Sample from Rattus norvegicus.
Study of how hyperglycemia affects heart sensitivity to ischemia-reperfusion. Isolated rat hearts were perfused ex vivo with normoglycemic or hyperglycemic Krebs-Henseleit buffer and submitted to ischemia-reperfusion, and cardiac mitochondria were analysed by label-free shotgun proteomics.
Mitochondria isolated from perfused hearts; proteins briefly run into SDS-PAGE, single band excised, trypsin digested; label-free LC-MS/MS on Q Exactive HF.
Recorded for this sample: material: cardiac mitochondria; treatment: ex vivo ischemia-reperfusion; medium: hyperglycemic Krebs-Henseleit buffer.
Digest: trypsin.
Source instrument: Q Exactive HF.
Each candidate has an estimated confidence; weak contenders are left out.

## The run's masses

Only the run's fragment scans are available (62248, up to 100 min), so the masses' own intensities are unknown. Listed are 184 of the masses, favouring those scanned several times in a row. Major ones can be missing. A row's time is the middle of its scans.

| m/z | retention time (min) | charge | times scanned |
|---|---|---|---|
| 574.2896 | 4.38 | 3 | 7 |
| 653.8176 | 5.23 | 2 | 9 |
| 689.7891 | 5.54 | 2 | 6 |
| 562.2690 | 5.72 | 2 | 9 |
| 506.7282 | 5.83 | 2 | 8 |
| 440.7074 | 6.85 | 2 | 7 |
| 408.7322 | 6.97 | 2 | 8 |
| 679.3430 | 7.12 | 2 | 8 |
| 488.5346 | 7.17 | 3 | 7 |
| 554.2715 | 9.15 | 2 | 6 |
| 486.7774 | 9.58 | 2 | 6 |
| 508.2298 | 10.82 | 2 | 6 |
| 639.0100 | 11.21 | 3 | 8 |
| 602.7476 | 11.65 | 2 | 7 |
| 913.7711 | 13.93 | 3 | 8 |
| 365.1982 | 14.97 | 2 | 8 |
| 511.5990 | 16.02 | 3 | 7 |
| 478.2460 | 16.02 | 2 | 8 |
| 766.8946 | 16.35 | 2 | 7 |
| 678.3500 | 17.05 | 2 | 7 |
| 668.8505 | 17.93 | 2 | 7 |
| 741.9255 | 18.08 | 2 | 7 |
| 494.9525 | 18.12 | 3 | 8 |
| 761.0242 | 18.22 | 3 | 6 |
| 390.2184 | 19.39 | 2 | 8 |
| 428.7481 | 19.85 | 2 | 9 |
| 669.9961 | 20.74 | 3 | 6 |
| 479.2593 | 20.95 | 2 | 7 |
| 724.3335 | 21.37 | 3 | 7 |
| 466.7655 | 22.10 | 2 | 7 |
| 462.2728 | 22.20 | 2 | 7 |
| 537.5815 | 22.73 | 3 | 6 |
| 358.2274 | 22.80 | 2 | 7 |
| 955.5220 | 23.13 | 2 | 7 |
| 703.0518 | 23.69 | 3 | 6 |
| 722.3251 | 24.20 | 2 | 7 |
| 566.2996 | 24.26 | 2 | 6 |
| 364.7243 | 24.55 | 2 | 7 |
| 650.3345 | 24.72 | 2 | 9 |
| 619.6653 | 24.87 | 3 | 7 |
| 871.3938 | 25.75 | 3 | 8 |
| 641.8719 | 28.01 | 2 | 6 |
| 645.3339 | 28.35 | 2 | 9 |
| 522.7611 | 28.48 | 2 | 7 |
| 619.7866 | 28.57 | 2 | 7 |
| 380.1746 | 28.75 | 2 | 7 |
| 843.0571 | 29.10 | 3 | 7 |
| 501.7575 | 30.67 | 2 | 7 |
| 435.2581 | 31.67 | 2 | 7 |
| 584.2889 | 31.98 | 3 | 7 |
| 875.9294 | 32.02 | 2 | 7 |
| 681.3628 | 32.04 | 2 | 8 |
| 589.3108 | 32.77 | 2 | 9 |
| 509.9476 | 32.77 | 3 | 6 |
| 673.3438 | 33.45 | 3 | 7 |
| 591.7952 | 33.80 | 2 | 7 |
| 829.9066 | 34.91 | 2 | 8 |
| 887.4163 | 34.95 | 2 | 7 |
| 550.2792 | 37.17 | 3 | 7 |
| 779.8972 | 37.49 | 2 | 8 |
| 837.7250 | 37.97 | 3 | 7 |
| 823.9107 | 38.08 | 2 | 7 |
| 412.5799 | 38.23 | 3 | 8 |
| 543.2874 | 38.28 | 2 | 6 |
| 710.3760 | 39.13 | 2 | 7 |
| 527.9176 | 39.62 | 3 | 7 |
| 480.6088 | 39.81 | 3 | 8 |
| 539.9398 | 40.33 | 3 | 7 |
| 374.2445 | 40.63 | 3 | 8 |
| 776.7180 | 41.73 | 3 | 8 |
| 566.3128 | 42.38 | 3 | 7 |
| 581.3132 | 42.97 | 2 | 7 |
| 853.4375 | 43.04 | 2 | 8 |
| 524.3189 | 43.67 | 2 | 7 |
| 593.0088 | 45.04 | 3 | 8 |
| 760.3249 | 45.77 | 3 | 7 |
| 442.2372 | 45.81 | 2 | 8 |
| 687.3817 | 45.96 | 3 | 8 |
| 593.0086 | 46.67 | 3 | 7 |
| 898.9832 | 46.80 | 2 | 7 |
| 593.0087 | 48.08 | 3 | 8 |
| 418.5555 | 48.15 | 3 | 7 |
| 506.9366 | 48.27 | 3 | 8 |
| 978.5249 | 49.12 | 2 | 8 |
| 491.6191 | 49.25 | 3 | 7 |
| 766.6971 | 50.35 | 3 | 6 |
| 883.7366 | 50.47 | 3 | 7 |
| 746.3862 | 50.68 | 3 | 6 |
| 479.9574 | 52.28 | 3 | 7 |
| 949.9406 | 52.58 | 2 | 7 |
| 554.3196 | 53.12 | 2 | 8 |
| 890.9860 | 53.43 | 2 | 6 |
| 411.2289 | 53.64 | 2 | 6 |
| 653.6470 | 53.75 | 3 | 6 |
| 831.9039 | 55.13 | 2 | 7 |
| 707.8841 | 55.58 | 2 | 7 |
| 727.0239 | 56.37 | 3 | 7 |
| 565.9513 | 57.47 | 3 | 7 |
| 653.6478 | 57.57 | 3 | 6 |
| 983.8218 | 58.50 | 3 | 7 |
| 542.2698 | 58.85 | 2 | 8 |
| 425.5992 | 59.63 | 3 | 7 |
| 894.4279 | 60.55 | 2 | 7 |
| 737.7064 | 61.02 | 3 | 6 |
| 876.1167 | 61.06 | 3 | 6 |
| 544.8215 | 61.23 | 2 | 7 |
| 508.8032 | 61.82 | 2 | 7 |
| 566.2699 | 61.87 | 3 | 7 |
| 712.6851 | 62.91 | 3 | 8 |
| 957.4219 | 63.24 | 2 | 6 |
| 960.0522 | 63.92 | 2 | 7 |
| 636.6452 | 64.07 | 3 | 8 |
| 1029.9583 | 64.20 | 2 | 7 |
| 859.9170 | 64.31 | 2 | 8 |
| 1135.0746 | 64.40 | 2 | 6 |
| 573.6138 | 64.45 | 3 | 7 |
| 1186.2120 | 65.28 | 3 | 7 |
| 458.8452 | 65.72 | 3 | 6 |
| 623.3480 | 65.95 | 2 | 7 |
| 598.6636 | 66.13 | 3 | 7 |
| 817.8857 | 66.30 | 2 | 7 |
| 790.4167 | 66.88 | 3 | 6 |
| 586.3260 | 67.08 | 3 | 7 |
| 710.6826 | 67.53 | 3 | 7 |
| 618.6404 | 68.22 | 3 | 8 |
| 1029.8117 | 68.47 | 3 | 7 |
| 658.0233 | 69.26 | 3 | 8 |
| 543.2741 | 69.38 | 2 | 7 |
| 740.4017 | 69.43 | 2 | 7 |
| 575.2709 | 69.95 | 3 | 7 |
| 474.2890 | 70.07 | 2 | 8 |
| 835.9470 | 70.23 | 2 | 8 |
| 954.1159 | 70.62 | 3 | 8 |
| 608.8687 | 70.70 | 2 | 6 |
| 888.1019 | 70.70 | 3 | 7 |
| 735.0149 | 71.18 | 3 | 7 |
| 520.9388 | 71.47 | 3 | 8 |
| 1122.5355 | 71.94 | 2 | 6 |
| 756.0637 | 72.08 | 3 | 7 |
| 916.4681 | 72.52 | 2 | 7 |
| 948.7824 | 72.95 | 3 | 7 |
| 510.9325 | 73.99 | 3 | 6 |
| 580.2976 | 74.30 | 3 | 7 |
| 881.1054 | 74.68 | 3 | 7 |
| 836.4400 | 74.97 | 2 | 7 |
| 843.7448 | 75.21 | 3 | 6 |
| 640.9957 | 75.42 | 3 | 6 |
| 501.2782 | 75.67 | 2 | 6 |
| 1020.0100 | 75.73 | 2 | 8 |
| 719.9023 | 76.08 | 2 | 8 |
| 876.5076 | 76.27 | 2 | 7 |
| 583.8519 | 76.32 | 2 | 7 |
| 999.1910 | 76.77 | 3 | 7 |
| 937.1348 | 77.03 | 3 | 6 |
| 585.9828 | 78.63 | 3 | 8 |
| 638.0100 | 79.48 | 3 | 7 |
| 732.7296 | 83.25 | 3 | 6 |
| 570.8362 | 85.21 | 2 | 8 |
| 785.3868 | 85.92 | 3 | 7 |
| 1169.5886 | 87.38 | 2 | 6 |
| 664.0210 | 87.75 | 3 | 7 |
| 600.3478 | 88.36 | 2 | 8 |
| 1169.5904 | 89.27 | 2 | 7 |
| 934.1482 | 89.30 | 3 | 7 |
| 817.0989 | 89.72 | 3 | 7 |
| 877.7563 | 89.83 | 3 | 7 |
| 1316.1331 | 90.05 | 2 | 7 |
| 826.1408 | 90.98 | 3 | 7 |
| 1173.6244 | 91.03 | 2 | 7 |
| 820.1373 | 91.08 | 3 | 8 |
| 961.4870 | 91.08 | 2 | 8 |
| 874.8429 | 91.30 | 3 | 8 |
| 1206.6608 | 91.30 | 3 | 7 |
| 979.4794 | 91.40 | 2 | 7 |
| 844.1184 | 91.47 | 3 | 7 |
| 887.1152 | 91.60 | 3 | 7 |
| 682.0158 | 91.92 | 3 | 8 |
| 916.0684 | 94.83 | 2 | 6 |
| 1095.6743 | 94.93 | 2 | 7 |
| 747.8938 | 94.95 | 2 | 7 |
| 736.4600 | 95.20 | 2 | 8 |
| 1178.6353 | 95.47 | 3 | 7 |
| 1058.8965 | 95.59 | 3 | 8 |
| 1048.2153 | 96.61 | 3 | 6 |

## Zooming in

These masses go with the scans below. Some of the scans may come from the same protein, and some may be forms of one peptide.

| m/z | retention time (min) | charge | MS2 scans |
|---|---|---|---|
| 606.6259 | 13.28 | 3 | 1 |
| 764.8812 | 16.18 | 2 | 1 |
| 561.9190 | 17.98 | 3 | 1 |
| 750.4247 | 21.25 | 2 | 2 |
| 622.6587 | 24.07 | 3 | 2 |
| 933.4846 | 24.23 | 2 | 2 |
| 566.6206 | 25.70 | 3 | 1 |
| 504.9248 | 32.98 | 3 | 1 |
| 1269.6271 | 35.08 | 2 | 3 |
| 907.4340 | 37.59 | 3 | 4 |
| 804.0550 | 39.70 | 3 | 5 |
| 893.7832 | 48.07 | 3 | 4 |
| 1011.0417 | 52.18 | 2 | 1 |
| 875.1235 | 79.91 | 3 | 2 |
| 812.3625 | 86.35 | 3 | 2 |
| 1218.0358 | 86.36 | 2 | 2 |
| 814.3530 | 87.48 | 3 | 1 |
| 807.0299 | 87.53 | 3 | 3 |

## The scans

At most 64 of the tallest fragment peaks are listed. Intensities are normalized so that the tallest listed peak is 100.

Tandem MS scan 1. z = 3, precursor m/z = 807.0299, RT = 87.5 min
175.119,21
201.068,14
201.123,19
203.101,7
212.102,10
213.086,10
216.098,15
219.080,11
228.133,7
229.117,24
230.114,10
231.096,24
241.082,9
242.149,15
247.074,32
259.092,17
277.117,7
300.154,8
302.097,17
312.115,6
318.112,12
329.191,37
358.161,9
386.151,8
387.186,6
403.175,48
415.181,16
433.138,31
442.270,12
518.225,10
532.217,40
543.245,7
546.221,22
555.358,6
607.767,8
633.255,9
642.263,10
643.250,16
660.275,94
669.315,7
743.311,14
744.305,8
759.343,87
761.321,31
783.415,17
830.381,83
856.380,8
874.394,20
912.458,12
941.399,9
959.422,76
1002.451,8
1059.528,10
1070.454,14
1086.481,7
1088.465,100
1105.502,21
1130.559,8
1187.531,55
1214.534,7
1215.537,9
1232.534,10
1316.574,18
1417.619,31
Peak assignments: 175.12 y1 +R; 403.18 y2 +C[Nethylmaleimide]; 532.22 y3 +E; 660.28 y4 +Q; 759.34 y5 +V; 830.38 y6 +A; 959.42 y7 +E; 1088.47 y8 +E; 1187.53 y9 +V; 1316.57 y10 +E; 1417.62 y11 +T; 247.07 b2 +MD; 318.11 b3 +A; 433.14 b4 +D; 546.22 b5 +L; 633.26 b6 +S; 874.39 b8 +QL; 1002.45 b9 +Q; 1232.53 b11 +TE; 386.15 y2-NH3; 642.26 y4-H2O; 643.25 y4-NH3; 1070.45 y8-H2O; 856.38 b8-H2O; 1086.48 b10-NH3; 1214.53 b11-H2O; 219.08 a2; 518.23 a5; 201.12 internal LS; 203.10 internal TE-CO; 212.10 internal QT-H2O; 213.09 internal TE-H2O; 216.10 internal SQ; 228.13 internal VQ; 229.12 internal DL; 230.11 internal QT; 231.10 internal TE; 241.08 internal EE-H2O; 242.15 internal QL; 259.09 internal EE; 300.15 internal ADL; 302.10 internal DAD; 358.16 internal EVE; 387.19 internal ADLS; 415.18 internal DADL; 1215.54 b11-H2O isotope
Proposed sequence: MDADLSQLQTEVEEAVQEC[Nethylmaleimide]R (99%)

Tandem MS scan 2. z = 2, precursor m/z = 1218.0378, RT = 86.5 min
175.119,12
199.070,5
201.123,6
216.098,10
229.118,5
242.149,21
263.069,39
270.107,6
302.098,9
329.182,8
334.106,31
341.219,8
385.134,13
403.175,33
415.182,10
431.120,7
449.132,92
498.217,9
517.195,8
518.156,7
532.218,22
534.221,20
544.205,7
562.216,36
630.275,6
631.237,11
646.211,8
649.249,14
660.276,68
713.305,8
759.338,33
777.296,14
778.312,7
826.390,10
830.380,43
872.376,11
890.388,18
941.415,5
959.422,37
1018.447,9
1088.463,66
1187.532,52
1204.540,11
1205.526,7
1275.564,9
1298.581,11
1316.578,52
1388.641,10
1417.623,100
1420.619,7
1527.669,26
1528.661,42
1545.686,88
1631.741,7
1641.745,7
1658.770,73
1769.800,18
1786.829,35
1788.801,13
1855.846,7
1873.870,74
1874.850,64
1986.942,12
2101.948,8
Compared with scan 1, this peptide measures about 15.99 Da heavier. Shared peaks include that scan's y4, y5, y6, y7, y8, y9, y10 and y11. Shifted by that mass: scan 1's b2 to 263.07, b3 to 334.11, b4 to 449.13, b5 to 562.22, b6 to 649.25.
Peak assignments: 175.12 y1 +R; 403.18 y2 +C[Nethylmaleimide]; 532.22 y3 +E; 660.28 y4 +Q; 759.34 y5 +V; 830.38 y6 +A; 959.42 y7 +E; 1088.46 y8 +E; 1187.53 y9 +V; 1316.58 y10 +E; 1417.62 y11 +T; 1545.69 y12 +Q; 1658.77 y13 +L; 1786.83 y14 +Q; 1873.87 y15 +S; 1986.94 y16 +L; 2101.95 y17 +D; 263.07 b2 +M[Oxidation]D; 334.11 b3 +A; 449.13 b4 +D; 562.22 b5 +L; 649.25 b6 +S; 890.39 b8 +QL; 1018.45 b9 +Q; 941.42 y7-H2O; 1527.67 y12-H2O; 1528.66 y12-NH3; 1641.75 y13-NH3; 1769.80 y14-NH3; 1855.85 y15-H2O; 199.07 b2-CH4SO; 270.11 b3-CH4SO; 385.13 b4-CH4SO; 431.12 b4-H2O; 498.22 b5-CH4SO; 544.21 b5-H2O; 631.24 b6-H2O; 713.31 b7-CH4SO; 826.39 b8-CH4SO; 872.38 b8-H2O; 534.22 a5; 201.12 internal LS; 216.10 internal SQ; 229.12 internal DL; 242.15 internal QL; 302.10 internal DAD; 329.18 internal LSQ; 415.18 internal DADL
Proposed sequence: M[Oxidation]DADLSQLQTEVEEAVQEC[Nethylmaleimide]R (99%)

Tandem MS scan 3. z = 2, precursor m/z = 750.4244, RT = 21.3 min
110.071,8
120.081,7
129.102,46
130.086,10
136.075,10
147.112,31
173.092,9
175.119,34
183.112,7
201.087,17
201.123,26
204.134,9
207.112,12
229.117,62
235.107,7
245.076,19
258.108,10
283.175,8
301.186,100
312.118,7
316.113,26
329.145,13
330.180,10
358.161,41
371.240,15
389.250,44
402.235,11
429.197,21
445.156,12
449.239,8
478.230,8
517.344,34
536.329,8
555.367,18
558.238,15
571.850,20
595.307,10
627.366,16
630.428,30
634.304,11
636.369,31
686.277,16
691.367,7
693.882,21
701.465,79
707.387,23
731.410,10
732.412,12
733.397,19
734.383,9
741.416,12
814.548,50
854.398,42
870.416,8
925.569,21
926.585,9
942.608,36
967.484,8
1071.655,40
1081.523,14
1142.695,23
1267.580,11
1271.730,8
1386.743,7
Peak assignments: 147.11 y1 +K; 389.25 y4 +GGK; 517.34 y5 +K; 630.43 y6 +L; 701.47 y7 +A; 814.55 y8 +L; 942.61 y9 +Q; 1071.66 y10 +E; 536.33 y10++; 1142.70 y11 +A; 571.85 y11++; 1271.73 y12 +E; 636.37 y12++; 1386.74 y13 +D; 693.88 y13++; 229.12 b2 +LD; 358.16 b3 +E; 429.20 b4 +A; 558.24 b5 +E; 870.42 b8 +QLA; 129.10 y1-H2O; 130.09 y1-NH3; 371.24 y4-H2O; 627.37 y12-H2O++; 201.12 a2; 741.42 parent-H2O++; 173.09 internal EA-CO; 201.09 internal EA; 245.08 internal DE; 258.11 internal EQ; 316.11 internal DEA; 329.15 internal AEQ; 445.16 internal DEAE
Proposed sequence: LDEAEQLALKGGKK (50%); else LDEAEQIALKGGKK (50%)
Leucine and isoleucine cannot be told apart here.

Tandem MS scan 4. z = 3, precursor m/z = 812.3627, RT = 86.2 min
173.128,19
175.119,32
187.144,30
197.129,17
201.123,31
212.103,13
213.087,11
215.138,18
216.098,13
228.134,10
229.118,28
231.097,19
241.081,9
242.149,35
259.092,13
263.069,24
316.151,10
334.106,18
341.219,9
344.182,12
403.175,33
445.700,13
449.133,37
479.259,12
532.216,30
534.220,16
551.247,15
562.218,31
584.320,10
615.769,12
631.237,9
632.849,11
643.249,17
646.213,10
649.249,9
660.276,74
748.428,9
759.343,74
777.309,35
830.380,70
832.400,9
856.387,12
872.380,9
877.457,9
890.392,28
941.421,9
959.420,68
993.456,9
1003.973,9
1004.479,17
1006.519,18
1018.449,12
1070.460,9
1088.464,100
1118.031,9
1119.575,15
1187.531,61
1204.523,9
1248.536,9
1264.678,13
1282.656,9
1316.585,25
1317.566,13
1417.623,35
The same neutral mass as scan 2, in a different charge state and at about the same time. The peaks in common include that scan's y4, y5, y6, y7, y8, y9, y10 and y11.
Peak assignments: 175.12 y1 +R; 403.18 y2 +C[Nethylmaleimide]; 532.22 y3 +E; 660.28 y4 +Q; 759.34 y5 +V; 830.38 y6 +A; 959.42 y7 +E; 1088.46 y8 +E; 1187.53 y9 +V; 1316.59 y10 +E; 1417.62 y11 +T; 263.07 b2 +M[Oxidation]D; 334.11 b3 +A; 449.13 b4 +D; 562.22 b5 +L; 649.25 b6 +S; 777.31 b7 +Q; 890.39 b8 +L; 1018.45 b9 +Q; 1248.54 b11 +TE; 643.25 y4-NH3; 941.42 y7-H2O; 1070.46 y8-H2O; 631.24 b6-H2O; 872.38 b8-H2O; 534.22 a5; 173.13 internal LS-CO; 201.12 internal LS; 213.09 internal TE-H2O; 216.10 internal SQ; 228.13 internal VQ; 229.12 internal DL; 231.10 internal TE; 241.08 internal EE-H2O; 242.15 internal QL; 259.09 internal EE; 316.15 internal DLS
Proposed sequence: M[Oxidation]DADLSQLQTEVEEAVQEC[Nethylmaleimide]R (99%)

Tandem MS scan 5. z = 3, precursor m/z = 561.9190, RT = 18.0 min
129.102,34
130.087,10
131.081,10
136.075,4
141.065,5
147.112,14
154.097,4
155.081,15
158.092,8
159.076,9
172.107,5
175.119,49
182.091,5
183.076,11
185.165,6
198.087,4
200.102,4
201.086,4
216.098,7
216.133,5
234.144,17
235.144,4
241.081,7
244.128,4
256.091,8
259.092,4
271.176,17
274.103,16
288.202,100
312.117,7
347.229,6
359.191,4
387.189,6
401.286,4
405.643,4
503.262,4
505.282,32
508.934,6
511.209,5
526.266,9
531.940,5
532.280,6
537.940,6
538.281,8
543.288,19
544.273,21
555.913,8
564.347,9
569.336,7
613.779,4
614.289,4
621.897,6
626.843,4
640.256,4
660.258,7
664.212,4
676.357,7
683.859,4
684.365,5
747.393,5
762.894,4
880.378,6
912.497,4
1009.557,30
Peak assignments: 147.11 y1 +K; 234.14 y2 +S; 347.23 y3 +L; 676.36 y6 +NTN; 747.39 y7 +A; 613.78 y11++; 200.10 b2 +QA; 129.10 y1-H2O; 130.09 y1-NH3; 216.13 y2-H2O; 182.09 b2-H2O; 183.08 b2-NH3; 312.12 b3-NH3; 511.21 b5-H2O; 172.11 a2; 555.91 parent-H2O+++
Proposed sequence: QAEEAEEQANTNLSK with a sodium ion in place of a proton (+21.982 Da) (unlocalised) (90%)

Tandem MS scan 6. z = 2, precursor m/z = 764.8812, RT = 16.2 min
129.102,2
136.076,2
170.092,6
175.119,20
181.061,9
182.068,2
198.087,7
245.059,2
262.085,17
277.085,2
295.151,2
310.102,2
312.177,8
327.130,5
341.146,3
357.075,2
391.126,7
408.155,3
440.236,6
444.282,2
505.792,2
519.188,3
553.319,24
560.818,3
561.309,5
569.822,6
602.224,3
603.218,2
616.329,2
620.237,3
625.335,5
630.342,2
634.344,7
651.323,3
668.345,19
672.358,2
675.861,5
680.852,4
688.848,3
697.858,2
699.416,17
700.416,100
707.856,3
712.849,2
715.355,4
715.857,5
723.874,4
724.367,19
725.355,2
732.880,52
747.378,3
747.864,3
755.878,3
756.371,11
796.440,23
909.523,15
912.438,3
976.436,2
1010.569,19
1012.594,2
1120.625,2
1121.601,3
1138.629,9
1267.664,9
Peak assignments: 175.12 y1 +R; 312.18 y2 +H; 440.24 y3 +Q; 553.32 y4 +L; 668.35 y5 +D; 796.44 y6 +K; 909.52 y7 +I; 1010.57 y8 +T; 505.79 y8++; 1138.63 y9 +Q; 569.82 y9++; 1267.66 y10 +E; 634.34 y10++; 707.86 y11++ +M[Oxidation]; 262.09 b2 +NM[Oxidation]; 391.13 b3 +E; 519.19 b4 +Q; 620.24 b5 +T; 976.44 b8 +IKD; 295.15 y2-NH3; 651.32 y5-NH3; 1120.63 y9-H2O; 1121.60 y9-NH3; 560.82 y9-H2O++; 561.31 y9-NH3++; 625.34 y10-H2O++; 675.86 y11-CH4SO++; 198.09 b2-CH4SO; 245.06 b2-NH3; 327.13 b3-CH4SO; 602.22 b5-H2O; 912.44 b8-CH4SO; 732.88 parent-CH4SO++; 755.88 parent-H2O++; 756.37 parent-NH3++; 277.09 internal M[Oxidation]E
Proposed sequence: NM[Oxidation]EQTIKDLQHR (99%)

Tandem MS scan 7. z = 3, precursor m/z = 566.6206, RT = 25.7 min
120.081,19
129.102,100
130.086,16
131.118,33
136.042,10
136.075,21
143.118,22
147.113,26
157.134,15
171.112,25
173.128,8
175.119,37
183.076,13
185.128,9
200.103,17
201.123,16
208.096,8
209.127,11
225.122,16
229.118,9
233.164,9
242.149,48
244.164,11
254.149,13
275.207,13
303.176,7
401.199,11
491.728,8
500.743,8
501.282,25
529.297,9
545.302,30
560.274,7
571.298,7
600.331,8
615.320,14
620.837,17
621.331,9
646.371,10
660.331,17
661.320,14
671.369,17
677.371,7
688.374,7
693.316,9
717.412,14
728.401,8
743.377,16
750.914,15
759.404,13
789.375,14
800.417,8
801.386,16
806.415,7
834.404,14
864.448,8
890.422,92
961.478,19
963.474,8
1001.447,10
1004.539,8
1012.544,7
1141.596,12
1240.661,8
Peak assignments: 147.11 y1 +K; 275.21 y2 +K; 646.37 y5 +EEL; 717.41 y6 +A; 864.45 y7 +M[Oxidation]; 693.32 y12++; 529.30 b5; 600.33 b6 +A; 671.37 b7 +A; 834.40 b8 +M[Dioxidation]; 129.10 y1-H2O; 130.09 y1-NH3; 963.47 y8-CH4SO; 661.32 y12-CH4SO++
Proposed sequence: KAITDAAM[Dioxidation]M[Oxidation]AEELKK (40%)

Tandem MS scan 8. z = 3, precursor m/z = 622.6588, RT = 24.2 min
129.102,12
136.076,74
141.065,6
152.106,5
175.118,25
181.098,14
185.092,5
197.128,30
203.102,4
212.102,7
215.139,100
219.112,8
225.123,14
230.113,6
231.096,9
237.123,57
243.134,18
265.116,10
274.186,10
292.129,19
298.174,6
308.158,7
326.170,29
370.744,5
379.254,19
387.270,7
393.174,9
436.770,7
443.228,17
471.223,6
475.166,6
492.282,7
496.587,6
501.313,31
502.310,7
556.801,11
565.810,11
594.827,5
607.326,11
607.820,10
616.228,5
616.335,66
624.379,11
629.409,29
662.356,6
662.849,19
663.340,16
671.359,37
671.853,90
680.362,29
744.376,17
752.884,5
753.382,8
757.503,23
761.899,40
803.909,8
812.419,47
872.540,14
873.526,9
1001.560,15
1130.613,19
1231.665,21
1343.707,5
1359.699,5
Peak assignments: 175.12 y1 +R; 274.19 y2 +V; 387.27 y3 +L; 501.31 y4 +N; 629.41 y5 +K; 757.50 y6 +K; 379.25 y6++; 436.77 y7++ +D; 1001.56 y8 +E; 1130.61 y9 +E; 565.81 y9++; 1231.67 y10 +T; 616.34 y10++; 680.36 y11++ +Q; 761.90 y12++ +Y; 812.42 y13++ +T; 243.13 b2 +EL; 370.74 y6-NH3++; 492.28 y8-H2O++; 556.80 y9-H2O++; 607.33 y10-H2O++; 607.82 y10-NH3++; 671.36 y11-H2O++; 671.85 y11-NH3++; 752.88 y12-H2O++; 753.38 y12-NH3++; 803.91 y13-NH3++; 225.12 b2-H2O; 326.17 b3-H2O; 215.14 a2; 203.10 internal TE-CO; 212.10 internal QT-H2O; 230.11 internal QT; 231.10 internal TE; 237.12 internal TY-CO; 265.12 internal TY; 292.13 internal YQ; 393.17 internal TYQ; 475.17 internal TEED; 136.08 imm Y
Proposed sequence: ELTYQTEEDKKNLVR (99%)

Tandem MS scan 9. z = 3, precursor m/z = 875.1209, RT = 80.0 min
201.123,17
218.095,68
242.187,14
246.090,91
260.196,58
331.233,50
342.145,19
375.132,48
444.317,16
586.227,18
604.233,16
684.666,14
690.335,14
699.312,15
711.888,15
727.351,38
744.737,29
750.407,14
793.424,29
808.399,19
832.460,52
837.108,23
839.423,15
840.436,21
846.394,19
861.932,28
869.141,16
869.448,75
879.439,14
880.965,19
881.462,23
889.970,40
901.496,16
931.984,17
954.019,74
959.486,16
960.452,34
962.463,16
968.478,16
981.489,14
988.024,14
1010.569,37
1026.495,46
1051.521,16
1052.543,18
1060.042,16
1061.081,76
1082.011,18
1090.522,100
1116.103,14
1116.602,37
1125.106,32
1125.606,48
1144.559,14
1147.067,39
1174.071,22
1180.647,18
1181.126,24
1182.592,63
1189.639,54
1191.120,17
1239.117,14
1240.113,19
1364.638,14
Peak assignments: 260.20 y2 +LK; 331.23 y3 +A; 444.32 y4 +I; 901.50 y8; 711.89 y12++; 832.46 y14++ +LQ; 889.97 y15++ +D; 954.02 y16++ +K; 1010.57 y17++ +I; 1061.08 y18++ +T; 1125.11 y19++ +Q; 750.41 y19+++; 1189.64 y20++ +E; 793.42 y20+++; 837.11 y21+++ +M; 246.09 b2 +NM; 375.13 b3 +E; 604.23 b5 +QT; 960.45 b8 +IKD; 861.93 b14++; 1026.50 b17++ +EAE; 1090.52 b18++ +Q; 1147.07 b19++ +I; 1182.59 b20++ +A; 1239.12 b21++ +L; 242.19 y2-H2O; 880.97 y15-H2O++; 881.46 y15-NH3++; 1116.10 y19-H2O++; 1116.60 y19-NH3++; 1181.13 y20-NH3++; 586.23 b5-H2O; 699.31 b6-H2O; 1082.01 b18-NH3++; 1174.07 b20-NH3++; 218.10 a2; 869.45 parent-NH3+++; 1125.61 y19++ isotope
Proposed sequence: NMEQTIKDLQHRLDEAEQIALK (99%)

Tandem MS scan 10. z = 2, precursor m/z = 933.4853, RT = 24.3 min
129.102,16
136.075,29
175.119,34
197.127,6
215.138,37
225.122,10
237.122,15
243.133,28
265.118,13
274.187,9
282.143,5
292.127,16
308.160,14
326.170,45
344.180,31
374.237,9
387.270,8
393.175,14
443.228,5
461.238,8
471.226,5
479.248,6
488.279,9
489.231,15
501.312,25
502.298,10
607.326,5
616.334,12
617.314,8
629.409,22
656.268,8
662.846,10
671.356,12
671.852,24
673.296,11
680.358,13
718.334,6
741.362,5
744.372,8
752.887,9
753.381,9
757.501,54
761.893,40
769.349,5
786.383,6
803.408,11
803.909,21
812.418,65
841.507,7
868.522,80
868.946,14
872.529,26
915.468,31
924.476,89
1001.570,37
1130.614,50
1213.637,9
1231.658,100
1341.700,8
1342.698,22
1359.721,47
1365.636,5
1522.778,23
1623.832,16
Same neutral mass as scan 8, in a different charge state and at about the same time. Recurring here: scan 8's y6, y8, y9, y10, y10++, y11++, y12++ and y13++.
Peak assignments: 175.12 y1 +R; 274.19 y2 +V; 387.27 y3 +L; 501.31 y4 +N; 629.41 y5 +K; 757.50 y6 +K; 872.53 y7 +D; 1001.57 y8 +E; 1130.61 y9 +E; 1231.66 y10 +T; 616.33 y10++; 1359.72 y11 +Q; 680.36 y11++; 1522.78 y12 +Y; 761.89 y12++; 1623.83 y13 +T; 812.42 y13++; 243.13 b2 +EL; 344.18 b3 +T; 1365.64 b11; 607.33 y10-H2O++; 1341.70 y11-H2O; 1342.70 y11-NH3; 671.36 y11-H2O++; 671.85 y11-NH3++; 752.89 y12-H2O++; 753.38 y12-NH3++; 803.41 y13-H2O++; 803.91 y13-NH3++; 225.12 b2-H2O; 326.17 b3-H2O; 489.23 b4-H2O; 718.33 b6-H2O; 215.14 a2; 924.48 parent-H2O++; 237.12 internal TY-CO; 265.12 internal TY; 292.13 internal YQ; 393.18 internal TYQ; 136.08 imm Y
Proposed sequence: ELTYQTEEDKKNLVR (99%)

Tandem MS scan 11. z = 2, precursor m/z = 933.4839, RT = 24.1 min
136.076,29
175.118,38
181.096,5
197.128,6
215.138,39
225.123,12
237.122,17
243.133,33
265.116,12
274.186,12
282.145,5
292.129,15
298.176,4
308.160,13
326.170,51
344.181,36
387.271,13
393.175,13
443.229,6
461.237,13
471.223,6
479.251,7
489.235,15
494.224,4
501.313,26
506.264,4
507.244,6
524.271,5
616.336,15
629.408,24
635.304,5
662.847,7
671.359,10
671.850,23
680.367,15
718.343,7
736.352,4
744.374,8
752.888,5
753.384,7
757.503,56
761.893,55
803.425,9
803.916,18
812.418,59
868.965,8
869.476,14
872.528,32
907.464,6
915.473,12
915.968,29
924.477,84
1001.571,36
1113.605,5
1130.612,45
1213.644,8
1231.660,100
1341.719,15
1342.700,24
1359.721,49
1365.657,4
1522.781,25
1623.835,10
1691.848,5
Same neutral mass as scan 8, at another charge and at about the same time. Shared peaks include that scan's y6, y8, y9, y10, y10++, y11++, y12++ and y13++.
Peak assignments: 175.12 y1 +R; 274.19 y2 +V; 387.27 y3 +L; 501.31 y4 +N; 629.41 y5 +K; 757.50 y6 +K; 872.53 y7 +D; 1001.57 y8 +E; 1130.61 y9 +E; 1231.66 y10 +T; 616.34 y10++; 1359.72 y11 +Q; 680.37 y11++; 1522.78 y12 +Y; 761.89 y12++; 1623.84 y13 +T; 812.42 y13++; 868.97 y14++ +L; 243.13 b2 +EL; 344.18 b3 +T; 507.24 b4 +Y; 635.30 b5 +Q; 736.35 b6 +T; 1365.66 b11; 1691.85 b14 +NLV; 1213.64 y10-H2O; 1341.72 y11-H2O; 1342.70 y11-NH3; 671.36 y11-H2O++; 671.85 y11-NH3++; 752.89 y12-H2O++; 753.38 y12-NH3++; 225.12 b2-H2O; 326.17 b3-H2O; 489.24 b4-H2O; 718.34 b6-H2O; 215.14 a2; 479.25 a4; 924.48 parent-H2O++; 237.12 internal TY-CO; 265.12 internal TY; 292.13 internal YQ; 393.18 internal TYQ; 494.22 internal TYQT; 136.08 imm Y
Proposed sequence: ELTYQTEEDKKNLVR (99%)

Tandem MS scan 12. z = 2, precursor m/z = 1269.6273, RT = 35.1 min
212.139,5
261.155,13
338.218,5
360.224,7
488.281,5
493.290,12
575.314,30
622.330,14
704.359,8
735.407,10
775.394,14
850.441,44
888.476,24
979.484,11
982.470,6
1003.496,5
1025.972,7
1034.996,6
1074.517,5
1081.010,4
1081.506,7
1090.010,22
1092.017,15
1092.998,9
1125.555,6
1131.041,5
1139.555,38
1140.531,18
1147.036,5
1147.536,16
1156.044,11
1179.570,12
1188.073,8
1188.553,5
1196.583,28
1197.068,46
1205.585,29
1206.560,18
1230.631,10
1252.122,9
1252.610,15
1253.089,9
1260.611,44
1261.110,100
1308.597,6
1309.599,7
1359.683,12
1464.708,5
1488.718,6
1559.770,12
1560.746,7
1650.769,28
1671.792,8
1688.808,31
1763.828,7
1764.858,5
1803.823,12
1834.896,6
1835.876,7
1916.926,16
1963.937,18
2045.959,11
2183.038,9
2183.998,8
Peak assignments: 261.16 y2 +NK; 360.22 y3 +V; 488.28 y4 +Q; 575.31 y5 +S; 704.36 y6 +E; 775.39 y7 +A; 888.48 y8 +I; 1003.50 y9 +D; 1230.63 y11 +RA; 1359.68 y12 +E; 1488.72 y13 +E; 1559.77 y14 +A; 1688.81 y15 +E; 1803.82 y16 +D; 1916.93 y17 +L; 2045.96 y18 +E; 2183.04 y19 +H; 1092.02 y19++; 1156.04 y20++ +Q; 1205.59 y21++ +V; 493.29 b4; 622.33 b5 +E; 735.41 b6 +L; 850.44 b7 +D; 979.48 b8 +E; 1179.57 b10 +AE; 1308.60 b11 +E; 1464.71 b12 +R; 1650.77 b14 +AD; 1763.83 b15 +I; 1834.90 b16 +A; 1963.94 b17 +E; 982.47 b17++; 1025.97 b18++ +S; 1090.01 b19++ +Q; 1139.56 b20++ +V; 1196.58 b21++ +N; 1671.79 y15-NH3; 1147.04 y20-H2O++; 1147.54 y20-NH3++; 1197.07 y21-NH3++; 338.22 b3-H2O; 1081.01 b19-H2O++; 1081.51 b19-NH3++; 1131.04 b20-NH3++; 1188.07 b21-NH3++; 1260.61 parent-H2O++; 1261.11 parent-NH3++; 1309.60 b11 isotope
Proposed sequence: KVQHELDEAEERADIAESQVNK (99%)

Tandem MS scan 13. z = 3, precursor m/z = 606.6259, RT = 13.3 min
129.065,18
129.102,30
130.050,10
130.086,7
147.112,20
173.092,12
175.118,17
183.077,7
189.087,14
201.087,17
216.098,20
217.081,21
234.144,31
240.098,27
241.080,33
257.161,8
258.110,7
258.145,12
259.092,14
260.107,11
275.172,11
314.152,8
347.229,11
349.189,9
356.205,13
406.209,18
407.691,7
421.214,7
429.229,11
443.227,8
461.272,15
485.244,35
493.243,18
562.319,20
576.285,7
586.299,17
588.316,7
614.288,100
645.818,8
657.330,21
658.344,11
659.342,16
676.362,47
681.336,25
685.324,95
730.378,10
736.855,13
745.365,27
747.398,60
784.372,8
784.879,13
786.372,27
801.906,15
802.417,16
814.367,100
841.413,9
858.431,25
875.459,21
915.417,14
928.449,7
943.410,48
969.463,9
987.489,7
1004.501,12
Relative to scan 5, the neutral mass is about 134.12 Da heavier. Shared peaks include that scan's y1, y2, y3, y6 and y7.
Peak assignments: 147.11 y1 +K; 234.14 y2 +S; 347.23 y3 +L; 461.27 y4 +N; 562.32 y5 +T; 676.36 y6 +N; 747.40 y7 +A; 875.46 y8 +Q; 1004.50 y9 +E; 356.21 b3 +RQA; 485.24 b4 +E; 614.29 b5 +E; 685.32 b6 +A; 814.37 b7 +E; 407.69 b7++; 943.41 b8 +E; 129.10 y1-H2O; 130.09 y1-NH3; 730.38 y7-NH3; 858.43 y8-NH3; 429.23 y8-H2O++; 657.33 a6; 786.37 a7; 915.42 a8; 173.09 internal AE-CO; 183.08 internal AE-H2O; 201.09 internal AE; 216.10 internal NT; 240.10 internal EQ-H2O; 241.08 internal EE-H2O; 258.11 internal EQ; 259.09 internal EE; 443.23 internal NTNL
Proposed sequence: RQAEEAEEQANTNLSK (99%)

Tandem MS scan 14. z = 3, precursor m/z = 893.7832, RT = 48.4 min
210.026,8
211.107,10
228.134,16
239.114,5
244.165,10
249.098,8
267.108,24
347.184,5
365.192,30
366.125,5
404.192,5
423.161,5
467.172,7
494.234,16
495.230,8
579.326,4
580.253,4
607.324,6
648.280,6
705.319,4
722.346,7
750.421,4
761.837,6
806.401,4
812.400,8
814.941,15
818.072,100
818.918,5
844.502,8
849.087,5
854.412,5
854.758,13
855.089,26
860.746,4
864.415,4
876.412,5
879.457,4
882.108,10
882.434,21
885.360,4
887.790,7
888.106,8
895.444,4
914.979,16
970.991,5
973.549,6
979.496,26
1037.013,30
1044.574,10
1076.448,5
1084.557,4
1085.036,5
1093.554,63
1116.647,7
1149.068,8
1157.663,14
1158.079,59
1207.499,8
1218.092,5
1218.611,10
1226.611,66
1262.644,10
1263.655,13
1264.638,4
Peak assignments: 844.50 y7; 973.55 y8 +E; 1044.57 y9 +A; 1157.66 y10 +I; 579.33 y10++; 750.42 y13++ +RAD; 814.94 y14++ +E; 879.46 y15++ +E; 914.98 y16++ +A; 979.50 y17++ +E; 1037.01 y18++ +D; 1093.55 y19++ +L; 1158.08 y20++ +E; 1226.61 y21++ +H; 818.07 y21+++; 228.13 b2 +VQ; 365.19 b3 +H; 494.23 b4 +E; 607.32 b5 +L; 722.35 b6 +D; 761.84 b13++; 970.99 y17-NH3++; 1084.56 y19-H2O++; 1085.04 y19-NH3++; 1149.07 y20-H2O++; 1218.09 y21-NH3++; 211.11 b2-NH3; 347.18 b3-H2O; 705.32 b6-NH3; 887.79 parent-H2O+++; 888.11 parent-NH3+++; 239.11 internal HE-CO; 249.10 internal HE-H2O; 267.11 internal HE
Proposed sequence: VQHELDEAEERADIAESQVNKLR (99%)

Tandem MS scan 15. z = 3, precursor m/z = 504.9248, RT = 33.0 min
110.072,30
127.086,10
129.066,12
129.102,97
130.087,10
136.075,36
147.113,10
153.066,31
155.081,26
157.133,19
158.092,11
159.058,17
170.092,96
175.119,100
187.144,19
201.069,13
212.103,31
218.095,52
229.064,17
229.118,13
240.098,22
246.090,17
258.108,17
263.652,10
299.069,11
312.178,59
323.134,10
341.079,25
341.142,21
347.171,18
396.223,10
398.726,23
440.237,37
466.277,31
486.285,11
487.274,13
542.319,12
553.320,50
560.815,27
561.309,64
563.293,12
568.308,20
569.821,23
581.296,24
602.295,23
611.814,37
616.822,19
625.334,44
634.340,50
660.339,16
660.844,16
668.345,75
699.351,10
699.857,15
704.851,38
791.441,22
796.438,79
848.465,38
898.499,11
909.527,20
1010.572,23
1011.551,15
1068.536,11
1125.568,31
Against scan 6, the neutral mass is about 16.00 Da lighter. Recurring here: that scan's y3, y4, y5, y6, y7, y8, y9++ and y10++. Moved by the same mass, divided by the ion's charge: that scan's b2 to 246.09, y11++ to 699.86.
Peak assignments: 175.12 y1 +R; 312.18 y2 +H; 440.24 y3 +Q; 553.32 y4 +L; 668.35 y5 +D; 796.44 y6 +K; 398.73 y6++; 909.53 y7 +I; 1010.57 y8 +T; 569.82 y9++ +Q; 634.34 y10++ +E; 699.86 y11++ +M; 246.09 b2 +NM; 158.09 y1-NH3; 560.82 y9-H2O++; 561.31 y9-NH3++; 625.33 y10-H2O++; 229.06 b2-NH3; 218.10 a2; 229.12 internal DL; 240.10 internal EQ-H2O; 258.11 internal EQ; 110.07 imm H
Proposed sequence: NMEQTIKDLQHR (99%)

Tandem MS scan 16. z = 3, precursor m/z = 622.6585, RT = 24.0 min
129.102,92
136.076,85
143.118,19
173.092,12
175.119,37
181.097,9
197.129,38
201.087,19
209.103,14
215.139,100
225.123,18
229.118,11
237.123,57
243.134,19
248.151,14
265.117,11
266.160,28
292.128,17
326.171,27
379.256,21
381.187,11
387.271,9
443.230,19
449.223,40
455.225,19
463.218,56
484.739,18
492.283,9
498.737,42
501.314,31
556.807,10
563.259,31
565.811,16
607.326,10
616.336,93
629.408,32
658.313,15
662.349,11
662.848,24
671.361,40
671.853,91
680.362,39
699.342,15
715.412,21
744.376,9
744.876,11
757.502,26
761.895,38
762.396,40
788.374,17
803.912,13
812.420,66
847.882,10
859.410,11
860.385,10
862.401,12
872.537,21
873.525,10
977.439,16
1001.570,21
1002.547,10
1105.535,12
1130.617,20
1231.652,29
Same neutral mass as scan 11, in a different charge state and at about the same time. The peaks in common include scan 11's y7, y8, y9, y10, y10++, y11++, y12++ and y13++.
Peak assignments: 175.12 y1 +R; 387.27 y3 +LV; 501.31 y4 +N; 629.41 y5 +K; 757.50 y6 +K; 379.26 y6++; 872.54 y7 +D; 1001.57 y8 +E; 1130.62 y9 +E; 565.81 y9++; 1231.65 y10 +T; 616.34 y10++; 680.36 y11++ +Q; 761.90 y12++ +Y; 812.42 y13++ +T; 243.13 b2 +EL; 492.28 y8-H2O++; 556.81 y9-H2O++; 607.33 y10-H2O++; 671.36 y11-H2O++; 671.85 y11-NH3++; 803.91 y13-NH3++; 225.12 b2-H2O; 326.17 b3-H2O; 788.37 b13-NH3++; 215.14 a2; 237.12 internal TY-CO; 265.12 internal TY; 292.13 internal YQ; 136.08 imm Y; 762.40 y12++ isotope
Proposed sequence: ELTYQTEEDKKNLVR (99%)

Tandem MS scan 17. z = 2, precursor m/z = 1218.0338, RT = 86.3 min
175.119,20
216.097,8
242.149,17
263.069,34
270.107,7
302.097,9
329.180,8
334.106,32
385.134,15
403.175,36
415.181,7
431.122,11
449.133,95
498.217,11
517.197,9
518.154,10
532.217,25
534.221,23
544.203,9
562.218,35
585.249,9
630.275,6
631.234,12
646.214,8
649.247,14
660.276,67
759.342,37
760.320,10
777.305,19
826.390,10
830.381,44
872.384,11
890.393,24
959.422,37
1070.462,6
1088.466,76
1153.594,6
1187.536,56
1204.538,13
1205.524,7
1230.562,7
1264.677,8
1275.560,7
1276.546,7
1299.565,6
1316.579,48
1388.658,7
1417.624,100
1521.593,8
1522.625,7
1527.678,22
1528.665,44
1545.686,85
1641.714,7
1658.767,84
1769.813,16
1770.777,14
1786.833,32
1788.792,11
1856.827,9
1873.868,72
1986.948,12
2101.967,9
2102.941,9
The same precursor as scan 2 and at about the same time. Shared peaks include scan 2's y10, y11, y12, y13, y14, y15, y16 and y17.
Peak assignments: 175.12 y1 +R; 403.18 y2 +C[Nethylmaleimide]; 532.22 y3 +E; 660.28 y4 +Q; 759.34 y5 +V; 830.38 y6 +A; 959.42 y7 +E; 1088.47 y8 +E; 1187.54 y9 +V; 1316.58 y10 +E; 1417.62 y11 +T; 1545.69 y12 +Q; 1658.77 y13 +L; 1786.83 y14 +Q; 1873.87 y15 +S; 1986.95 y16 +L; 2101.97 y17 +D; 263.07 b2 +M[Oxidation]D; 334.11 b3 +A; 449.13 b4 +D; 562.22 b5 +L; 649.25 b6 +S; 777.31 b7 +Q; 890.39 b8 +L; 1070.46 y8-H2O; 1527.68 y12-H2O; 1528.67 y12-NH3; 1769.81 y14-NH3; 1856.83 y15-NH3; 270.11 b3-CH4SO; 385.13 b4-CH4SO; 431.12 b4-H2O; 498.22 b5-CH4SO; 544.20 b5-H2O; 585.25 b6-CH4SO; 631.23 b6-H2O; 826.39 b8-CH4SO; 872.38 b8-H2O; 534.22 a5; 216.10 internal SQ; 242.15 internal QL; 302.10 internal DAD; 329.18 internal LSQ; 415.18 internal DADL
Proposed sequence: M[Oxidation]DADLSQLQTEVEEAVQEC[Nethylmaleimide]R (99%)

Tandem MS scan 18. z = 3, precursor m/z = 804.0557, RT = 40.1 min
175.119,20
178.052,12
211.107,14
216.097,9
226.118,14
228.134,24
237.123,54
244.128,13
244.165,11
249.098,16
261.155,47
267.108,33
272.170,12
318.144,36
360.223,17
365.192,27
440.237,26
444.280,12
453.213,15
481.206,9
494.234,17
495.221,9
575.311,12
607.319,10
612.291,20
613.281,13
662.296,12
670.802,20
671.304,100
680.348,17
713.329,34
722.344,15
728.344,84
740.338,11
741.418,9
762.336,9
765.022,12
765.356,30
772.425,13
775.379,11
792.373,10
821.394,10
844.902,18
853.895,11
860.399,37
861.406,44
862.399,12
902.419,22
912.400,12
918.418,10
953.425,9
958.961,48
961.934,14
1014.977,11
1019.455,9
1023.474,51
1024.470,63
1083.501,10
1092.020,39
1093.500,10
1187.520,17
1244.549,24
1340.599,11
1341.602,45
Compared with scan 12, the neutral mass is about 128.09 Da lighter. Shared peaks include that scan's y2, y3, y5, y7 and y19++. Shifted by that mass, divided by the ion's charge: that scan's b4 to 365.19 (b3 here), b5 to 494.23 (b4 here), b6 to 607.32 (b5 here), b7 to 722.34 (b6 here), b17++ to 918.42 (b16++ here).
Peak assignments: 261.16 y2 +NK; 360.22 y3 +V; 575.31 y5 +SQ; 775.38 y7 +AE; 680.35 y12++; 844.90 y15++ +EAE; 902.42 y16++ +D; 958.96 y17++ +L; 1023.47 y18++ +E; 1092.02 y19++ +H; 728.34 y19+++; 228.13 b2 +VQ; 365.19 b3 +H; 494.23 b4 +E; 607.32 b5 +L; 722.34 b6 +D; 853.90 b15++; 918.42 b16++ +E; 961.93 b17++ +S; 244.13 y2-NH3; 1014.98 y18-NH3++; 1083.50 y19-NH3++; 211.11 b2-NH3; 953.43 b17-NH3++; 495.22 internal HELD
Proposed sequence: VQHELDEAEERADIAESQVNK (99%)
Likely also present: TYPGYYFTGDGAHR, charge 2, m/z 802.86; its peaks: 175.12 y1; 440.24 y4; 713.33 y7; 860.40 y8; 1340.60 y12

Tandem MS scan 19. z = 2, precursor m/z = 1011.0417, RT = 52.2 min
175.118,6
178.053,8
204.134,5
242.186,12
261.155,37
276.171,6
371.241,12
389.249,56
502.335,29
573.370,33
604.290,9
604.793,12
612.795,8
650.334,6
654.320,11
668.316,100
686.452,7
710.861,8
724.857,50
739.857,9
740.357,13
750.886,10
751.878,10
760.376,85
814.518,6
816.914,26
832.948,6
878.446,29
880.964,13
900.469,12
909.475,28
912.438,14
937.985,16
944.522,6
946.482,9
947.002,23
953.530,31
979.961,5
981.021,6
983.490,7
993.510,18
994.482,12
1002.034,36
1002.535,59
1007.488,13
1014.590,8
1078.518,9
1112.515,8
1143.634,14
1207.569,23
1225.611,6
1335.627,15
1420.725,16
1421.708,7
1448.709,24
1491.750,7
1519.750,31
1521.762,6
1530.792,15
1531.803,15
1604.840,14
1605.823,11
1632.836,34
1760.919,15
Peak assignments: 204.13 y2 +GK; 261.16 y3 +G; 389.25 y4 +K; 502.34 y5 +L; 573.37 y6 +A; 686.45 y7 +L; 814.52 y8 +Q; 1014.59 y10 +AE; 1143.63 y11 +E; 832.95 y15++; 953.53 y17++ +LQ; 650.33 b5; 878.45 b7 +LD; 1007.49 b8 +E; 1078.52 b9 +A; 1207.57 b10 +E; 604.29 b10++; 1335.63 b11 +Q; 668.32 b11++; 1448.71 b12 +L; 724.86 b12++; 1519.75 b13 +A; 760.38 b13++; 1632.84 b14 +L; 816.91 b14++; 1760.92 b15 +K; 880.96 b15++; 909.48 b16++ +G; 937.99 b17++ +G; 371.24 y4-H2O; 944.52 y17-H2O++; 900.47 b16-H2O++; 1491.75 a13; 1604.84 a14; 1002.03 parent-H2O++; 1002.54 parent-NH3++; 242.19 internal LK; 604.79 b10++ isotope
Proposed sequence: DLQHRLDEAEQLALKGGK (50%); else DLQHRLDEAEQIALKGGK (50%)
Leucine and isoleucine cannot be told apart here.

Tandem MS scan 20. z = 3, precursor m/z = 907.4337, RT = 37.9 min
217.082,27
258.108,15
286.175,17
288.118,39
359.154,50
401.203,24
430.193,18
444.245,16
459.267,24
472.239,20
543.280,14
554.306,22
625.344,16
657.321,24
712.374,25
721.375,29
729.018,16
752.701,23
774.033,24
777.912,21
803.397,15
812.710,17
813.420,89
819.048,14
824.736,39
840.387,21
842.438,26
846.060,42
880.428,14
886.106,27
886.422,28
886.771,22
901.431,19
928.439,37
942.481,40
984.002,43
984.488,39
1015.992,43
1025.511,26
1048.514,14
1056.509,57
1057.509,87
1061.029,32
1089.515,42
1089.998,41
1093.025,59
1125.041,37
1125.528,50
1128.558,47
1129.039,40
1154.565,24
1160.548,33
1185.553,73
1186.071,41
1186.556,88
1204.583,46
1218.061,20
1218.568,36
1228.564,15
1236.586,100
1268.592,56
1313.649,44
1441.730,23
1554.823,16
Peak assignments: 554.31 y4; 625.34 y5 +A; 712.37 y6 +S; 813.42 y7 +T; 928.44 y8 +D; 1056.51 y9 +Q; 1185.55 y10 +E; 1313.65 y11 +K; 657.32 y11++; 1441.73 y12 +K; 721.38 y12++; 1554.82 y13 +L; 777.91 y13++; 842.44 y14++ +E; 942.48 y16++ +AE; 1015.99 y17++ +M[Oxidation]; 1089.52 y18++ +M[Oxidation]; 1125.04 y19++ +A; 1160.55 y20++ +A; 1218.06 y21++ +D; 1268.59 y22++ +T; 846.06 y22+++; 286.18 b3 +AIT; 401.20 b4 +D; 472.24 b5 +A; 543.28 b6 +A; 984.00 y17-CH4SO++; 1057.51 y18-CH4SO++; 1093.03 y19-CH4SO++; 1186.07 y21-CH4SO++; 1236.59 y22-CH4SO++; 444.25 a5; 886.11 parent-CH4SO+++; 901.43 parent-H2O+++; 258.11 internal DAA; 288.12 internal TDA; 359.15 internal TDAA; 1186.56 y10 isotope; 1218.57 y21++ isotope
Proposed sequence: AITDAAM[Oxidation]M[Oxidation]AEELKKEQDTSAHLER (99%)

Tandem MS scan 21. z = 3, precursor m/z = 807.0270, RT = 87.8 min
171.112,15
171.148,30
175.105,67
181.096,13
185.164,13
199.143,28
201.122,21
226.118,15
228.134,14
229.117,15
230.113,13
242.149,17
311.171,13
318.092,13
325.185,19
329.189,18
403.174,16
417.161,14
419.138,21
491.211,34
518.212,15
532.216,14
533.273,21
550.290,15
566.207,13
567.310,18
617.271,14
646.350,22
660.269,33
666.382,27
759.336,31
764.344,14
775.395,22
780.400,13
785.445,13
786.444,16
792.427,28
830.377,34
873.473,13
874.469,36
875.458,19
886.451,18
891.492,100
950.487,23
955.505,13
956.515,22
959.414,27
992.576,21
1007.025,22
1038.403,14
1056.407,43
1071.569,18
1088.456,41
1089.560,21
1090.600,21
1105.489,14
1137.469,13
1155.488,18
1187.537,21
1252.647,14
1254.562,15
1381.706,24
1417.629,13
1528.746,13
Same precursor as scan 1 and at about the same time. The peaks in common include scan 1's y3, y4, y5, y6, y7, y8, y9 and y11.
Peak assignments: 403.17 y2 +C[Nethylmaleimide]R; 532.22 y3 +E; 660.27 y4 +Q; 759.34 y5 +V; 830.38 y6 +A; 959.41 y7 +E; 1088.46 y8 +E; 1187.54 y9 +V; 1417.63 y11 +TE; 764.34 y12-H2O++
Proposed sequence: MDADLSQLQTEVEEAVQEC[Nethylmaleimide]R (90%)

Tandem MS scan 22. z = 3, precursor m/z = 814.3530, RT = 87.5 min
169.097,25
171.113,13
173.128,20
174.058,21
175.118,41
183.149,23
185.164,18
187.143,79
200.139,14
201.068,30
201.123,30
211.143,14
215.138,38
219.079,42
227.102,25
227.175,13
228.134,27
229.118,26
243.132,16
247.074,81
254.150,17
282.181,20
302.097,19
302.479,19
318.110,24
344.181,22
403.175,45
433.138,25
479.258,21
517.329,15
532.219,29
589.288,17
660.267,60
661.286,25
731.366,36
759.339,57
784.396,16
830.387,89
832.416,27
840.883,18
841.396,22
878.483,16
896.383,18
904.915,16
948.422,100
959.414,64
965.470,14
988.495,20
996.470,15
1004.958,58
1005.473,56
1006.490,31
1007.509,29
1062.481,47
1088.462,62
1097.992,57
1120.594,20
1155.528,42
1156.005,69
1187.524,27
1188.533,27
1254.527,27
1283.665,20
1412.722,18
Compared with scan 1, the neutral mass is about 21.97 Da heavier. Shared peaks include scan 1's y2, y3, y4, y5, y6, y7, y8 and y9. Shifted by that mass: scan 1's b11 to 1254.53.
Peak assignments: 175.12 y1 +R; 403.18 y2 +C[Nethylmaleimide]; 532.22 y3 +E; 660.27 y4 +Q; 759.34 y5 +V; 830.39 y6 +A; 959.41 y7 +E; 1088.46 y8 +E; 1187.52 y9 +V; 840.88 y13++; 904.92 y14++ +Q; 948.42 y15++ +S; 1004.96 y16++ +L; 1062.48 y17++ +D; 1097.99 y18++ +A; 1155.53 y19++ +D; 247.07 b2 +MD; 318.11 b3 +A; 433.14 b4 +D; 1254.53 b11; 896.38 y14-NH3++; 996.47 y16-NH3++; 219.08 a2; 171.11 internal AV; 173.13 internal LS-CO; 200.14 internal VQ-CO; 201.12 internal LS; 228.13 internal VQ; 229.12 internal DL; 302.10 internal DAD; 1188.53 y9 isotope
Proposed sequence: MDADLSQLQTEVEEAVQEC[Nethylmaleimide]R with a sodium ion in place of a proton (+21.982 Da) (unlocalised) (90%)

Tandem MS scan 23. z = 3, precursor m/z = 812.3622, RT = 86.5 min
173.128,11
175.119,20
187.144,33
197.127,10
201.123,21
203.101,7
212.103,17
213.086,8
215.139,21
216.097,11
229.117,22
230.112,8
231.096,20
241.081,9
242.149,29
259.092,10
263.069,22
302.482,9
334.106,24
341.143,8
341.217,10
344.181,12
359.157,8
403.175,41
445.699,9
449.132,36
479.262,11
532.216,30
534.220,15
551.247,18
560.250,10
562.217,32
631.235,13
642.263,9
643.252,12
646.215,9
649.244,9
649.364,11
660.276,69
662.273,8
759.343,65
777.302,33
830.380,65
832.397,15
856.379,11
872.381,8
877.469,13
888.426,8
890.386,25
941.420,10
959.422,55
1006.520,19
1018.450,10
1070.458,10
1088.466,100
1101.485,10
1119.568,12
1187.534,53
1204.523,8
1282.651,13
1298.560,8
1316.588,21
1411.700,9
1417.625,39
The same precursor as scan 4 and at about the same time. Recurring here: that scan's y4, y5, y6, y7, y8, y9, y10 and y11.
Peak assignments: 175.12 y1 +R; 403.18 y2 +C[Nethylmaleimide]; 532.22 y3 +E; 660.28 y4 +Q; 759.34 y5 +V; 830.38 y6 +A; 959.42 y7 +E; 1088.47 y8 +E; 1187.53 y9 +V; 1316.59 y10 +E; 1417.63 y11 +T; 263.07 b2 +M[Oxidation]D; 334.11 b3 +A; 449.13 b4 +D; 562.22 b5 +L; 649.24 b6 +S; 777.30 b7 +Q; 890.39 b8 +L; 1018.45 b9 +Q; 642.26 y4-H2O; 643.25 y4-NH3; 941.42 y7-H2O; 1070.46 y8-H2O; 1298.56 y10-H2O; 631.24 b6-H2O; 872.38 b8-H2O; 1101.49 b10-H2O; 534.22 a5; 173.13 internal LS-CO; 201.12 internal LS; 203.10 internal TE-CO; 212.10 internal QT-H2O; 213.09 internal TE-H2O; 216.10 internal SQ; 229.12 internal DL; 230.11 internal QT; 231.10 internal TE; 241.08 internal EE-H2O; 242.15 internal QL; 259.09 internal EE; 341.14 internal QTE-H2O; 359.16 internal QTE
Proposed sequence: M[Oxidation]DADLSQLQTEVEEAVQEC[Nethylmaleimide]R (99%)

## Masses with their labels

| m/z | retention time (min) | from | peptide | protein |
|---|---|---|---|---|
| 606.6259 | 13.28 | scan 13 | RQAEEAEEQANTNLSK | Myh6 (or a close relative) |
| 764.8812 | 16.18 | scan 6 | NM[Oxidation]EQTIKDLQHR | Myh6 (or a close relative) |
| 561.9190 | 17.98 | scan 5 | QAEEAEEQANTNLSK with a sodium ion in place of a proton (+21.982 Da); the site is not settled | Myh6 (or a close relative) |
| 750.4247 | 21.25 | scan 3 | LDEAEQLALKGGKK (I or L uncertain) | Myh6 (or a close relative) |
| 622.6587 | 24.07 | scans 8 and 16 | ELTYQTEEDKKNLVR | Myh6 |
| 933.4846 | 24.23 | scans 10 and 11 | ELTYQTEEDKKNLVR | Myh6 |
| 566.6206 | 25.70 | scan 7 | KAITDAAM[Dioxidation]M[Oxidation]AEELKK (only a guess) | Myh6 (or a close relative), if the peptide is right |
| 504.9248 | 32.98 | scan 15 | NMEQTIKDLQHR | Myh6 (or a close relative) |
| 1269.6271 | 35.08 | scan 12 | KVQHELDEAEERADIAESQVNK | Myh6 (or a close relative) |
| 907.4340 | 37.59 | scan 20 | AITDAAM[Oxidation]M[Oxidation]AEELKKEQDTSAHLER | Myh6 (or a close relative) |
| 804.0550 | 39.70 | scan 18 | VQHELDEAEERADIAESQVNK | Myh6 (or a close relative) |
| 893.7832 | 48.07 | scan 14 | VQHELDEAEERADIAESQVNKLR | Myh6 (or a close relative) |
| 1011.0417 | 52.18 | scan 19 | DLQHRLDEAEQLALKGGK (I or L uncertain) | Myh6 (or a close relative) |
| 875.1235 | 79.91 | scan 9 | NMEQTIKDLQHRLDEAEQIALK | Myh6 (or a close relative) |
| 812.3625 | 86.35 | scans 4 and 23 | M[Oxidation]DADLSQLQTEVEEAVQEC[Nethylmaleimide]R | Myh6 (or a close relative) |
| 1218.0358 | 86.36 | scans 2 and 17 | M[Oxidation]DADLSQLQTEVEEAVQEC[Nethylmaleimide]R | Myh6 (or a close relative) |
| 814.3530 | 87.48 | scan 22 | MDADLSQLQTEVEEAVQEC[Nethylmaleimide]R and a sodium ion in place of a proton (+21.982 Da), position not fixed by the fragments | Myh6 (or a close relative) |
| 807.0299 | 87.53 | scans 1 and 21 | MDADLSQLQTEVEEAVQEC[Nethylmaleimide]R | Myh6 (or a close relative) |

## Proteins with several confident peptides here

- Scans 1, 2, 3, 4, 5, 6, 8, 9, 10, 11, 12, 13, 14, 15, 16, 17, 18, 19, 20, 21, 22 and 23: 12 peptides of Myosin-6 (Myh6, P02563). These scans cover residues 1731-1750, 1759-1782, 1786-1811, 1850-1864, 1881-1896 and 1899-1922 of its 1938 residues. 11 of the peptides could also come from a close relative. Scan 7 may belong here too.